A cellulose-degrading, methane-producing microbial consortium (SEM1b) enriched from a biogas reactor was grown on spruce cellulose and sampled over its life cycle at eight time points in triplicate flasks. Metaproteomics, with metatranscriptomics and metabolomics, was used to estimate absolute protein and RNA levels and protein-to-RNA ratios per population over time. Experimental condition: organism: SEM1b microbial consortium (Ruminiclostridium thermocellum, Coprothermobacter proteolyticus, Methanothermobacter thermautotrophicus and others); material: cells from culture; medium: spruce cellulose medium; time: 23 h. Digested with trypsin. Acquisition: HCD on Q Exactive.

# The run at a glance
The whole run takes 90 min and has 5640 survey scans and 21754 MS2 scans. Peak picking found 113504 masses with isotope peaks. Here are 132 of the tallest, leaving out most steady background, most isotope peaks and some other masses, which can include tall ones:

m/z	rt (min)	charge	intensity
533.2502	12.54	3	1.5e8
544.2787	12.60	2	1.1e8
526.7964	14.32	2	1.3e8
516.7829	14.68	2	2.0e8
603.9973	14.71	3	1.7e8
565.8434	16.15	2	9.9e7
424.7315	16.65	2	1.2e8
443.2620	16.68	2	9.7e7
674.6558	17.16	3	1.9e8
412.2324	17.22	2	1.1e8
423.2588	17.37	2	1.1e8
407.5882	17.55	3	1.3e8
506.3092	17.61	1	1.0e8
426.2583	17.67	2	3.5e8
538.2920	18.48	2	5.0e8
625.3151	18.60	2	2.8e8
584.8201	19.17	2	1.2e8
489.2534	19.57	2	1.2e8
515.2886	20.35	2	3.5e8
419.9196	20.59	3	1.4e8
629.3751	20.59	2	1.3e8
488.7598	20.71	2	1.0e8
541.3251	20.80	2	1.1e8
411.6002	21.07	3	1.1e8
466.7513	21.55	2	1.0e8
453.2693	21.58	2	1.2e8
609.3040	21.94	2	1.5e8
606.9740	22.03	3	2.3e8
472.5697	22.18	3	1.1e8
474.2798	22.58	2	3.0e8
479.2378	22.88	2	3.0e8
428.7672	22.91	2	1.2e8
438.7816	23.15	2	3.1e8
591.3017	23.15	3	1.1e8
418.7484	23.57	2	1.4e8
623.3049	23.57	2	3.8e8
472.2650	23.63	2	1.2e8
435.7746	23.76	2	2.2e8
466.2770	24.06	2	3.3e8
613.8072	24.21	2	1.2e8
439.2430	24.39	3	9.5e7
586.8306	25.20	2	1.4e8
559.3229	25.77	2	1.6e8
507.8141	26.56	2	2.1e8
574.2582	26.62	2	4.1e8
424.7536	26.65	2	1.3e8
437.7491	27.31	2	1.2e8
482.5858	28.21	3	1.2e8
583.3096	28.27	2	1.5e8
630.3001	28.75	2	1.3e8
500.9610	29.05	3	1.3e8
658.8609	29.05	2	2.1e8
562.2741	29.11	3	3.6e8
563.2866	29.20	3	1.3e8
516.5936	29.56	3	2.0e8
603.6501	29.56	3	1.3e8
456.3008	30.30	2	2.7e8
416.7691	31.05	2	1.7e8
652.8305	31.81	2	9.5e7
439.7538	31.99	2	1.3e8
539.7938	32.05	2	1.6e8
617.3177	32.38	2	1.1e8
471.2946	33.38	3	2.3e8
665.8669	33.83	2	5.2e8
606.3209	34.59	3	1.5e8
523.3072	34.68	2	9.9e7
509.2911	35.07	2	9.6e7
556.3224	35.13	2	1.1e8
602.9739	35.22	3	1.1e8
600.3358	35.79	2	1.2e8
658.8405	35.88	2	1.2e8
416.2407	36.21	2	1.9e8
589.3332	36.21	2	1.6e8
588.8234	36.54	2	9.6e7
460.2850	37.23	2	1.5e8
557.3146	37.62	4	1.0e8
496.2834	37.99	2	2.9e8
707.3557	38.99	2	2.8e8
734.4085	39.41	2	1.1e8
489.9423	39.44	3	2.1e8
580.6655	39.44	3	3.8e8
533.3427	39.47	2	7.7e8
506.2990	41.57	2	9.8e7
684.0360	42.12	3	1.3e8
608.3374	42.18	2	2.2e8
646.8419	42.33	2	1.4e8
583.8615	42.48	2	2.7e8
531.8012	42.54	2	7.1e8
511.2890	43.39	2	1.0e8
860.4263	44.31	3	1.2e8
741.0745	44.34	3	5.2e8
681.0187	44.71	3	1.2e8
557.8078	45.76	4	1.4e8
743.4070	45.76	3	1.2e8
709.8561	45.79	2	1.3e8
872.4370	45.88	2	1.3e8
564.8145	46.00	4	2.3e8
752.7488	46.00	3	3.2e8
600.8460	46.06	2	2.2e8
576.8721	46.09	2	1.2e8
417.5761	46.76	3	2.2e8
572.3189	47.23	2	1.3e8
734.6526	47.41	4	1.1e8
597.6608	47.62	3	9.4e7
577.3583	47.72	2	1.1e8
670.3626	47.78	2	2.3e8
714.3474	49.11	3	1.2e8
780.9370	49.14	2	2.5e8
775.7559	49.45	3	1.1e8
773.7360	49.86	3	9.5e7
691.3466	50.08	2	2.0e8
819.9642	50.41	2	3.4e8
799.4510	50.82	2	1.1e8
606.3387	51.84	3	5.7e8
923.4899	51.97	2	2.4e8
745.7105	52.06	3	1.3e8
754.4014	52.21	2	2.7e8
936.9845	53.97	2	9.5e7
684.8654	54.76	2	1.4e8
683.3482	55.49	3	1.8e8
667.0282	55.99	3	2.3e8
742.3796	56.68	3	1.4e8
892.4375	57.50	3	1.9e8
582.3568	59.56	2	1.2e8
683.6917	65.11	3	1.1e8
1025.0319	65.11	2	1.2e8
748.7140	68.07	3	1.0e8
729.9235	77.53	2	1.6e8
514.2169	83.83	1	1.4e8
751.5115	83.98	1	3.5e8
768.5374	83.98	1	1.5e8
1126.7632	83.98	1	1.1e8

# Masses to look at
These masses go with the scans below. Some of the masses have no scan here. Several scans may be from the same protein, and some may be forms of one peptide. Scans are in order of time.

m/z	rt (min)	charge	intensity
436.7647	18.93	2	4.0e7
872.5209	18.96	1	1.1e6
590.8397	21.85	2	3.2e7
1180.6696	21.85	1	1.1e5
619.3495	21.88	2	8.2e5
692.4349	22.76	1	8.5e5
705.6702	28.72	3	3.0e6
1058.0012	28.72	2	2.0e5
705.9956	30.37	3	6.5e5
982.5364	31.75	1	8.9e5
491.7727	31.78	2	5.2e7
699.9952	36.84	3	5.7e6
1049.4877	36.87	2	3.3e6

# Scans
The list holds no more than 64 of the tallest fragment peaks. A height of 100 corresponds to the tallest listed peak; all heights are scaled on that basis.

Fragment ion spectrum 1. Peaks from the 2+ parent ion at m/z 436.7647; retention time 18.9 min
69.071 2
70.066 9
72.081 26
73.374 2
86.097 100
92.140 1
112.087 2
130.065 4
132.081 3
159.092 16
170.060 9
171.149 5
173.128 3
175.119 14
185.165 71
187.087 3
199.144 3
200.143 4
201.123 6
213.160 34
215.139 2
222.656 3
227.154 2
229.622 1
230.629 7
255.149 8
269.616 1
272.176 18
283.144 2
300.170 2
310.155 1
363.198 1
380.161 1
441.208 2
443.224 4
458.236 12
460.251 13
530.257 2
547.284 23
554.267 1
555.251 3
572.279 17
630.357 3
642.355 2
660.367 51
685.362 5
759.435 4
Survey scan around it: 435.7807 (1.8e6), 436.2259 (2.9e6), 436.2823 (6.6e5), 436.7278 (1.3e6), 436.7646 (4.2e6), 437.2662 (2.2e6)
Top hit: IVISPTSR
Conf.: 99%
Labelled peaks:
70.066  Imm-P
72.081  Imm-V
86.097  Imm-L/I
112.087  Imm-R-NH3
173.128  int. IS-CO
175.119  y1
185.165  a2
201.123  int. IS
213.160  b2
230.629  y4^2
363.198  y3
443.224  y4-NH3
460.251  y4
530.257  y5-NH3
547.284  y5
642.355  y6-H2O
660.367  y6
759.435  y7

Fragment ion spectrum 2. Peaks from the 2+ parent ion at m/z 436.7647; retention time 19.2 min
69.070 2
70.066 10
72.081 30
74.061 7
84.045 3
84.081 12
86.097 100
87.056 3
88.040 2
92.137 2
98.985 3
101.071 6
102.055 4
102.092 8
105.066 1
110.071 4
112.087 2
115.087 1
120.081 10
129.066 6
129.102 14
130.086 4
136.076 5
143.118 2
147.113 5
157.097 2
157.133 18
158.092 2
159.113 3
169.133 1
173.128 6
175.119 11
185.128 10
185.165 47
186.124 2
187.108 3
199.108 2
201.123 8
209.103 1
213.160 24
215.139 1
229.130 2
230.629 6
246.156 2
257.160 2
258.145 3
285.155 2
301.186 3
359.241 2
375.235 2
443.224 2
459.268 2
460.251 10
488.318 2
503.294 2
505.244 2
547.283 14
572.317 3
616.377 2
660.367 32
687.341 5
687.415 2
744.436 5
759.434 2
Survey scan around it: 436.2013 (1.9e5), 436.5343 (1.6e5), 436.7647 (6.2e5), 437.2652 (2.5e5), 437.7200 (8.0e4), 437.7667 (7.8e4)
The same precursor as scan 1 and at about the same time. The peaks in common include scan 1's b2, y1, y4, y4^2, y5, y6 and y7.
Top hit: IVISPTSR
Conf.: 95%
Labelled peaks:
70.066  Imm-P
72.081  Imm-V
74.061  Imm-T
86.097  Imm-L/I
112.087  Imm-R-NH3
158.092  y1-NH3
173.128  int. IS-CO
175.119  y1
185.165  a2
199.108  int. PT
201.123  int. IS
213.160  b2
230.629  y4^2
443.224  y4-NH3
460.251  y4
547.283  y5
660.367  y6
759.434  y7

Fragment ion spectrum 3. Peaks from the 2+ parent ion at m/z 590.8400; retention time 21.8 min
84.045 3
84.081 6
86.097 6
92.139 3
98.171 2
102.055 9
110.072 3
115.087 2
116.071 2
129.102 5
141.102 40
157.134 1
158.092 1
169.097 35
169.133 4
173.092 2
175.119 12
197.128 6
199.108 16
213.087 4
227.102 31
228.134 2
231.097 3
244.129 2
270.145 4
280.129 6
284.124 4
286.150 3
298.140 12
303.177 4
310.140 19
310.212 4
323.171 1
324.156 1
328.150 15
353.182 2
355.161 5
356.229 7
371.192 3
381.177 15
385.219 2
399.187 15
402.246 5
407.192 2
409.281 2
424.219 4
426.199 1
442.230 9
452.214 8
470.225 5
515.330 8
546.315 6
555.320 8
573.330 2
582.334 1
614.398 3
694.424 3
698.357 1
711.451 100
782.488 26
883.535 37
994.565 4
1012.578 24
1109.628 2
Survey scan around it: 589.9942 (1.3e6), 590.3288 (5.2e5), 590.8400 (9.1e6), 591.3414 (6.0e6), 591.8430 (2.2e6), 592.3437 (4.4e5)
Top hit: APETAPVIVQR
Conf.: 99%
Labelled peaks:
84.045  Imm-E-H2O
86.097  Imm-L/I
102.055  Imm-E
141.102  a2
158.092  y1-NH3
169.097  b2
169.133  int. PV-CO
173.092  int. TA
175.119  y1
197.128  int. PV
199.108  int. PE-CO
213.087  int. ET-H2O
227.102  int. PE
228.134  int. VQ
231.097  int. ET
270.145  a3
280.129  b3-H2O
286.150  y2-NH3
298.140  b3
303.177  y2
310.140  int. PET-H2O
310.212  int. PVI
328.150  int. PET
356.229  y6^2
371.192  a4
381.177  b4-H2O
385.219  y3-NH3
399.187  b4
402.246  y3
409.281  int. PVIV
442.230  a5
452.214  b5-H2O
470.225  b5
515.330  y4
546.315  y10-H2O^2
555.320  y10^2
614.398  y5
694.424  y6-NH3
711.451  y6
782.488  y7
883.535  y8
994.565  y9-H2O
1012.578  y9
1109.628  y10

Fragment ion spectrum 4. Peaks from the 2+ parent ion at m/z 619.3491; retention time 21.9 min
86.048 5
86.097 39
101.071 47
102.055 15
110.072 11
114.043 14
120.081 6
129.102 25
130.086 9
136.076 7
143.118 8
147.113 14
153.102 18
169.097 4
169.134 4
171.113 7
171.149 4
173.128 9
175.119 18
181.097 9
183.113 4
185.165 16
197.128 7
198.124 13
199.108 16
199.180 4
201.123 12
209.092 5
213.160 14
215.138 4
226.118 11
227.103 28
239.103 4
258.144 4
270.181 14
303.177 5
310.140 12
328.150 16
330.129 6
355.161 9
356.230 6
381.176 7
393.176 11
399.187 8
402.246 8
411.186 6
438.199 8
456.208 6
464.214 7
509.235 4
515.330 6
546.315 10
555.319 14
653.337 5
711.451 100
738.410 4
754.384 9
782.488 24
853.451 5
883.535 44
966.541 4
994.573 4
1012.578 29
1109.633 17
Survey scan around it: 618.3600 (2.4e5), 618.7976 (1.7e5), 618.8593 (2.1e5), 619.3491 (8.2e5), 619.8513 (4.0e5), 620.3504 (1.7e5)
Against scan 3, this peptide measures about 57.02 Da heavier. Recurring here: that scan's y4, y6, y6^2, y7, y8, y9, y10 and y10^2. Moved by the same mass: that scan's b2 to 226.118, b3 to 355.161, b4 to 456.208.
Top hit: [Carbamidomethyl]-APETAPVIVQR
Conf.: 85%
Labelled peaks:
86.097  Imm-L/I
101.071  a1
102.055  Imm-E
169.097  int. AP
169.134  int. PV-CO
175.119  y1
185.165  int. VI-CO
197.128  int. PV
198.124  a2
199.108  int. PE-CO
209.092  int. PE-H2O
213.160  int. VI
226.118  b2
227.103  int. PE
303.177  y2
310.140  int. PET-H2O
328.150  int. PET
355.161  b3
356.230  y6^2
399.187  int. PETA
402.246  y3
438.199  b4-H2O
456.208  b4
509.235  b5-H2O
515.330  y4
546.315  y10-H2O^2
555.319  y10^2
711.451  y6
782.488  y7
883.535  y8
994.573  y9-H2O
1012.578  y9
1109.633  y10

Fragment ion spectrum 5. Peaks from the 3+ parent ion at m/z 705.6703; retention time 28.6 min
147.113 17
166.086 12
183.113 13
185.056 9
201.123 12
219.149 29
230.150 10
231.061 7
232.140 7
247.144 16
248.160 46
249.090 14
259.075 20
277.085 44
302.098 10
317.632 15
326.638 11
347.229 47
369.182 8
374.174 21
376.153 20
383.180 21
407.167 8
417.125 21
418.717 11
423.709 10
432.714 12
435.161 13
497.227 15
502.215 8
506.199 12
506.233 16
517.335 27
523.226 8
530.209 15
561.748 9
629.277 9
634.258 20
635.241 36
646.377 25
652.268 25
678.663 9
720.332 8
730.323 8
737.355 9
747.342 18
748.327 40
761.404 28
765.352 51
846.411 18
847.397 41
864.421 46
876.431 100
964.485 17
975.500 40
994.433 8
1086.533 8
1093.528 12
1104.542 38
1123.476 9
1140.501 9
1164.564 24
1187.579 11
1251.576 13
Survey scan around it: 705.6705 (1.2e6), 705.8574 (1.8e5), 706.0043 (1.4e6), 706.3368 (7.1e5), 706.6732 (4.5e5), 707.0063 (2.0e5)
Top hit: QEGHAELVM[Oxidation]EVDDEGIVTK
Conf.: 99%
Labelled peaks:
147.113  y1
183.113  int. VT-H2O
201.123  int. VT
230.150  y2-H2O
231.061  int. DD
248.160  y2
249.090  int. M[Oxidation]E-CO
259.075  int. M[Oxidation]E-H2O
277.085  int. M[Oxidation]E
302.098  int. DEG
317.632  b6-H2O^2
326.638  b6^2
347.229  y3
374.174  b7-H2O^2
376.153  int. VM[Oxidation]E
383.180  b7^2
417.125  int. DDEG
423.709  b8-H2O^2
432.714  b8^2
435.161  b4-NH3
497.227  b9-H2O^2
506.199  b5-NH3
506.233  b9^2
517.335  y5
523.226  b5
561.748  b10-H2O^2
634.258  b6-H2O
635.241  b6-NH3
646.377  y6
652.268  b6
737.355  a7
747.342  b7-H2O
748.327  b7-NH3
761.404  y7
765.352  b7
846.411  b8-H2O
847.397  b8-NH3
864.421  b8
876.431  y8
975.500  y9
994.433  b9-NH3
1086.533  y10-H2O
1104.542  y10
1123.476  b10-NH3
1140.501  b10
1187.579  y11-CH4SO
1251.576  y11

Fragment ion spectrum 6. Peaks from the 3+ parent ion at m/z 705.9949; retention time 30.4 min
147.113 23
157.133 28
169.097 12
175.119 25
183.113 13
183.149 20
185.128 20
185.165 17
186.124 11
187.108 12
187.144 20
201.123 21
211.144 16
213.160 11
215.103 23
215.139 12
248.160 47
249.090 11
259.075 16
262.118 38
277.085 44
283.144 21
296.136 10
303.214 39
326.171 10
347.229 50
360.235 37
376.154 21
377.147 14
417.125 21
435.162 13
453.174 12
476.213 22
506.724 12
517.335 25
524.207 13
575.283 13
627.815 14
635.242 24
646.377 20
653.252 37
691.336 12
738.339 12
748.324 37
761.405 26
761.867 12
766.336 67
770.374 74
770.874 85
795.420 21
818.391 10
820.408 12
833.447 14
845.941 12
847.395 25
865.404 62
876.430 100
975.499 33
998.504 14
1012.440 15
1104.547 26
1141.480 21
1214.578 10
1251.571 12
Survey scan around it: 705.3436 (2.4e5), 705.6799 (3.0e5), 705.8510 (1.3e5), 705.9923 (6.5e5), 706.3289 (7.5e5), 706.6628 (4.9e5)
Compared with scan 5, the neutral mass is about 0.97 Da heavier. The peaks in common include scan 5's y3, y5, y6, y7, y8, y9, y10 and y11. Shifted by that mass, divided by the ion's charge: scan 5's b5 to 524.207, b6 to 653.252, b7 to 766.336, b8 to 865.404, b9^2 to 506.724.
Top hit: Q[Deamidated]EGHAELVM[Oxidation]EVDDEGIVTK
Conf.: 99%
Labelled peaks:
147.113  y1
183.113  int. VT-H2O
185.165  int. LV-CO
187.108  int. VD-CO
201.123  int. VT
213.160  int. LV
215.103  int. VD
248.160  y2
249.090  int. M[Oxidation]E-CO
259.075  int. M[Oxidation]E-H2O
277.085  int. M[Oxidation]E
347.229  y3
376.154  int. VM[Oxidation]E
417.125  int. DDEG
435.162  b4-H2O
453.174  b4
506.724  b9^2
517.335  y5
524.207  b5
635.242  b6-H2O
646.377  y6
653.252  b6
738.339  a7
748.324  b7-H2O
761.405  y7
766.336  b7
847.395  b8-H2O
865.404  b8
876.430  y8
975.499  y9
1012.440  b9
1104.547  y10
1141.480  b10
1251.571  y11

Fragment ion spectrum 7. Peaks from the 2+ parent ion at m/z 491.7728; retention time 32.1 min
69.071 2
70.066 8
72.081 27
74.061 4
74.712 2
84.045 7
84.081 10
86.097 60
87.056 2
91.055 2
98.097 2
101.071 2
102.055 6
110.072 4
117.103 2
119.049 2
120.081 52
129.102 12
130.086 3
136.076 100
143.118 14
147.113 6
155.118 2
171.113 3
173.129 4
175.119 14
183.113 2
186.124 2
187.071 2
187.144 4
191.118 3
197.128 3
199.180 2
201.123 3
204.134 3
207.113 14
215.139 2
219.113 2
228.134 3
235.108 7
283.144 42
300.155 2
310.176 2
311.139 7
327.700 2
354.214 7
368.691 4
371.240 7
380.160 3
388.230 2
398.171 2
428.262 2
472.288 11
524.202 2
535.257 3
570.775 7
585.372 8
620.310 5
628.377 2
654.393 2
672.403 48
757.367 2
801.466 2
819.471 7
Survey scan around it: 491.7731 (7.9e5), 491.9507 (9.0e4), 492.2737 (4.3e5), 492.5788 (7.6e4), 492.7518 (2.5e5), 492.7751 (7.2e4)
Top hit: YFSITPVR
Conf.: 99%
Labelled peaks:
70.066  Imm-P
72.081  Imm-V
74.061  Imm-T
86.097  Imm-L/I
120.081  Imm-F
136.076  Imm-Y
173.129  int. SI-CO
175.119  y1
183.113  int. SI-H2O
187.144  int. IT-CO
197.128  int. PV
201.123  int. SI
207.113  int. FS-CO
215.139  int. IT
228.134  y4-NH3^2
235.108  int. FS
283.144  a2
311.139  b2
327.700  y6-H2O^2
354.214  y3-NH3
371.240  y3
380.160  b3-H2O
398.171  b3
472.288  y4
585.372  y5
654.393  y6-H2O
672.403  y6
801.466  y7-H2O
819.471  y7

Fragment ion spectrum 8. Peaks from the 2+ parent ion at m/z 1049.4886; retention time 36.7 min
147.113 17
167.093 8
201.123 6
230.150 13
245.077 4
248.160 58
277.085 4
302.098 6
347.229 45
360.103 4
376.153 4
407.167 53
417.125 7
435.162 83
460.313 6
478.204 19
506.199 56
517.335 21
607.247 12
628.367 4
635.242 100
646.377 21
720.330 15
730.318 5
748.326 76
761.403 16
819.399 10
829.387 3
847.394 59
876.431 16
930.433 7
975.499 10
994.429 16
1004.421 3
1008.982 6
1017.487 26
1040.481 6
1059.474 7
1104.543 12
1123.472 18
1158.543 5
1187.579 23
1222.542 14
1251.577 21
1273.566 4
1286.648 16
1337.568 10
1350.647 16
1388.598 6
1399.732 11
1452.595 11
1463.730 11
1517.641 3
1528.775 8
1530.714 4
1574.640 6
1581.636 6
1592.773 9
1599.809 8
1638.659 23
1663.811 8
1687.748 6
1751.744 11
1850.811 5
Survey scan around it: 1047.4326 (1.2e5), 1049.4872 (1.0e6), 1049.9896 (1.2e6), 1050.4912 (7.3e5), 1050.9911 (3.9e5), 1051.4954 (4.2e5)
Against scan 5, this peptide measures about 17.03 Da lighter. Shared peaks include that scan's y3, y5, y6, y7, y8, y9, y10 and y11. Shifted by that mass: scan 5's b5 to 506.199, b6 to 635.242, b7 to 748.326, b8 to 847.394, b10 to 1123.472.
Top hit: [Gln->pyro-Glu]-QEGHAELVM[Oxidation]EVDDEGIVTK
Conf.: 99%
Labelled peaks:
147.113  y1
201.123  int. VT
230.150  y2-H2O
245.077  int. DE
248.160  y2
277.085  int. M[Oxidation]E
302.098  int. DEG
347.229  y3
360.103  int. DDE
376.153  int. VM[Oxidation]E
407.167  a4
417.125  int. DDEG
435.162  b4
460.313  y4
478.204  a5
506.199  b5
517.335  y5
607.247  a6
628.367  y6-H2O
635.242  b6
646.377  y6
720.330  a7
730.318  b7-H2O
748.326  b7
761.403  y7
819.399  a8
829.387  b8-H2O
847.394  b8
876.431  y8
930.433  b9-CH4SO
975.499  y9
994.429  b9
1017.487  precursor-CH4SO^2
1040.481  precursor-H2O^2
1059.474  b10-CH4SO
1104.543  y10
1123.472  b10
1158.543  b11-CH4SO
1187.579  y11-CH4SO
1222.542  b11
1251.577  y11
1273.566  b12-CH4SO
1286.648  y12-CH4SO
1337.568  b12
1350.647  y12
1388.598  b13-CH4SO
1399.732  y13-CH4SO
1452.595  b13
1463.730  y13
1517.641  b14-CH4SO
1528.775  y14-CH4SO
1581.636  b14
1592.773  y14
1599.809  y15-CH4SO
1638.659  b15
1663.811  y15
1687.748  b16-CH4SO
1751.744  b16
1850.811  b17

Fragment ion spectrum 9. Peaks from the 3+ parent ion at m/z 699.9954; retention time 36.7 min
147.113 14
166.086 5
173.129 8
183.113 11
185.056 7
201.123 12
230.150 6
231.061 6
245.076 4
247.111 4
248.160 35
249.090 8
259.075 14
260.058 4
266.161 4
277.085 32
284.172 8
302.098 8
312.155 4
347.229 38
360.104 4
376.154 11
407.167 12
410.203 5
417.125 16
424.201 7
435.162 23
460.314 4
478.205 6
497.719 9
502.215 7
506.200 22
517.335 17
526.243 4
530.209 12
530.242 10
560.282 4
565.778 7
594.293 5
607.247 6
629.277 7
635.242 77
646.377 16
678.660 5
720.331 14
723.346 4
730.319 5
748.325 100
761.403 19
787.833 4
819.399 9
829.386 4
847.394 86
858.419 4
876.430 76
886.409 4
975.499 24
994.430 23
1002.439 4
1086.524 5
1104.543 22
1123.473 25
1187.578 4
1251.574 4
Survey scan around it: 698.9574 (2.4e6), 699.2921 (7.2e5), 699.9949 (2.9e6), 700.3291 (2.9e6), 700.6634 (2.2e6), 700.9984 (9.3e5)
Same neutral mass as scan 8, in a different charge state and at about the same time. Recurring here: that scan's y4, y5, y6, y7, y8, y9, y10 and y11.
Top hit: [Gln->pyro-Glu]-QEGHAELVM[Oxidation]EVDDEGIVTK
Conf.: 99%
Labelled peaks:
147.113  y1
173.129  int. VT-CO
183.113  int. VT-H2O
201.123  int. VT
230.150  y2-H2O
231.061  int. DD
245.076  int. DE
247.111  int. VM[Oxidation]
248.160  y2
249.090  int. M[Oxidation]E-CO
259.075  int. M[Oxidation]E-H2O
277.085  int. M[Oxidation]E
302.098  int. DEG
347.229  y3
360.104  int. DDE
376.154  int. VM[Oxidation]E
407.167  a4
417.125  int. DDEG
424.201  b8^2
435.162  b4
460.314  y4
478.205  a5
497.719  b9^2
506.200  b5
517.335  y5
607.247  a6
635.242  b6
646.377  y6
678.660  precursor-CH4SO^3
720.331  a7
730.319  b7-H2O
748.325  b7
761.403  y7
819.399  a8
829.386  b8-H2O
847.394  b8
858.419  y8-H2O
876.430  y8
975.499  y9
994.430  b9
1086.524  y10-H2O
1104.543  y10
1123.473  b10
1187.578  y11-CH4SO
1251.574  y11

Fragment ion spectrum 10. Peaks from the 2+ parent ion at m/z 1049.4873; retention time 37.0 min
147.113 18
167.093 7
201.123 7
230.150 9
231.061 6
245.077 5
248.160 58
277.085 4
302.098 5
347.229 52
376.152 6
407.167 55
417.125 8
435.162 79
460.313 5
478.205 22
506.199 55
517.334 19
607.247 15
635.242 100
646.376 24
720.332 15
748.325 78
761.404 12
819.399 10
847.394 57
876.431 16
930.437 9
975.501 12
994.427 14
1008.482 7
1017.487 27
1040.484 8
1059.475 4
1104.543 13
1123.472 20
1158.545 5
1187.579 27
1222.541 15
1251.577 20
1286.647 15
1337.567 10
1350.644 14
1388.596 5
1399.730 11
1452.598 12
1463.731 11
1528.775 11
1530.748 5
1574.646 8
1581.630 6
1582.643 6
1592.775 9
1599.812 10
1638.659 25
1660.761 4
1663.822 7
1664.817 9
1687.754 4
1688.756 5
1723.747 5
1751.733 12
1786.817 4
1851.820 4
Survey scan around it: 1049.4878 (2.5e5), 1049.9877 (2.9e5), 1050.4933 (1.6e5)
Same precursor as scan 8 and at about the same time. Shared peaks include that scan's y8, y9, y10, y11, y12, y13, y14 and y15.
Top hit: [Gln->pyro-Glu]-QEGHAELVM[Oxidation]EVDDEGIVTK
Conf.: 99%
Labelled peaks:
147.113  y1
201.123  int. VT
230.150  y2-H2O
231.061  int. DD
245.077  int. DE
248.160  y2
277.085  int. M[Oxidation]E
302.098  int. DEG
347.229  y3
376.152  int. VM[Oxidation]E
407.167  a4
417.125  int. DDEG
435.162  b4
460.313  y4
478.205  a5
506.199  b5
517.334  y5
607.247  a6
635.242  b6
646.376  y6
720.332  a7
748.325  b7
761.404  y7
819.399  a8
847.394  b8
876.431  y8
930.437  b9-CH4SO
975.501  y9
994.427  b9
1017.487  precursor-CH4SO^2
1040.484  precursor-H2O^2
1059.475  b10-CH4SO
1104.543  y10
1123.472  b10
1158.545  b11-CH4SO
1187.579  y11-CH4SO
1222.541  b11
1251.577  y11
1286.647  y12-CH4SO
1337.567  b12
1350.644  y12
1388.596  b13-CH4SO
1399.730  y13-CH4SO
1452.598  b13
1463.731  y13
1528.775  y14-CH4SO
1581.630  b14
1582.643  b14 isotope
1592.775  y14
1599.812  y15-CH4SO
1638.659  b15
1663.822  y15
1664.817  y15 isotope
1687.754  b16-CH4SO
1688.756  b16-CH4SO isotope
1723.747  a16
1751.733  b16
1786.817  b17-CH4SO

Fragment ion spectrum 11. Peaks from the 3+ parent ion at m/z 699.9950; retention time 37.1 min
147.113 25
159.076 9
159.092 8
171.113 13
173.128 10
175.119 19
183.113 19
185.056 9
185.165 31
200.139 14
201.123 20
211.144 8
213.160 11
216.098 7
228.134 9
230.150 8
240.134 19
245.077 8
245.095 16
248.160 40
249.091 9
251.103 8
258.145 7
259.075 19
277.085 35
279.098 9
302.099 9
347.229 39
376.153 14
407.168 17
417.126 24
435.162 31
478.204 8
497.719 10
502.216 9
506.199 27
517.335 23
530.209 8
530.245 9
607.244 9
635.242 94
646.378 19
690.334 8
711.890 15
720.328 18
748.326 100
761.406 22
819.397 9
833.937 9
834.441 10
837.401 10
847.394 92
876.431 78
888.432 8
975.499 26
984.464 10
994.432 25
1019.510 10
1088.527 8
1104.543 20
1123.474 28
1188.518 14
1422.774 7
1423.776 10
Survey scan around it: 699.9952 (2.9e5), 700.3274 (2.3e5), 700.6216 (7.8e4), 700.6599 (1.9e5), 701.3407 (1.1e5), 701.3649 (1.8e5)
The same neutral mass as scan 8, at another charge and at about the same time. Recurring here: that scan's y2, y3, y5, y6, y7, y8, y9 and y10.
Top hit: [Gln->pyro-Glu]-QEGHAELVM[Oxidation]EVDDEGIVTK
Conf.: 99%
Labelled peaks:
147.113  y1
171.113  int. GI
173.128  int. VT-CO
183.113  int. VT-H2O
185.165  int. LV-CO
201.123  int. VT
213.160  int. LV
230.150  y2-H2O
245.077  int. DE
248.160  y2
249.091  int. M[Oxidation]E-CO
259.075  int. M[Oxidation]E-H2O
277.085  int. M[Oxidation]E
302.099  int. DEG
347.229  y3
376.153  int. VM[Oxidation]E
407.168  a4
417.126  int. DDEG
435.162  b4
478.204  a5
497.719  b9^2
506.199  b5
517.335  y5
607.244  a6
635.242  b6
646.378  y6
720.328  a7
748.326  b7
761.406  y7
819.397  a8
847.394  b8
876.431  y8
975.499  y9
994.432  b9
1104.543  y10
1123.474  b10

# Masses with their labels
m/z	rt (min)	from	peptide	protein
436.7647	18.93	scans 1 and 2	IVISPTSR	frhA
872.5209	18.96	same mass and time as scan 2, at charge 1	IVISPTSR	frhA
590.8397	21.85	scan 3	APETAPVIVQR	frhA
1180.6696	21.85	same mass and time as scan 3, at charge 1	APETAPVIVQR	frhA
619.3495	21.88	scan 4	[Carbamidomethyl]-APETAPVIVQR	frhA
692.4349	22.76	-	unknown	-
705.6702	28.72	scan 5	QEGHAELVM[Oxidation]EVDDEGIVTK	frhA
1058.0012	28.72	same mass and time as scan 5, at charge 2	QEGHAELVM[Oxidation]EVDDEGIVTK	frhA
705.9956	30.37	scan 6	Q[Deamidated]EGHAELVM[Oxidation]EVDDEGIVTK	frhA
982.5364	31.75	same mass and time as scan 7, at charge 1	YFSITPVR	frhA
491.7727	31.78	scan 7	YFSITPVR	frhA
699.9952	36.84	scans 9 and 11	[Gln->pyro-Glu]-QEGHAELVM[Oxidation]EVDDEGIVTK	frhA
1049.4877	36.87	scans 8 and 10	[Gln->pyro-Glu]-QEGHAELVM[Oxidation]EVDDEGIVTK	frhA

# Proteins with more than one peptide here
- Scans 1, 2, 3, 4, 5, 6, 7, 8, 9, 10 and 11: 4 peptides of Coenzyme F420 hydrogenase subunit alpha (frhA, P19496, Methanothermobacter thermautotrophicus). These scans cover residues 5-31, 34-41 and 51-61 of its 405 residues.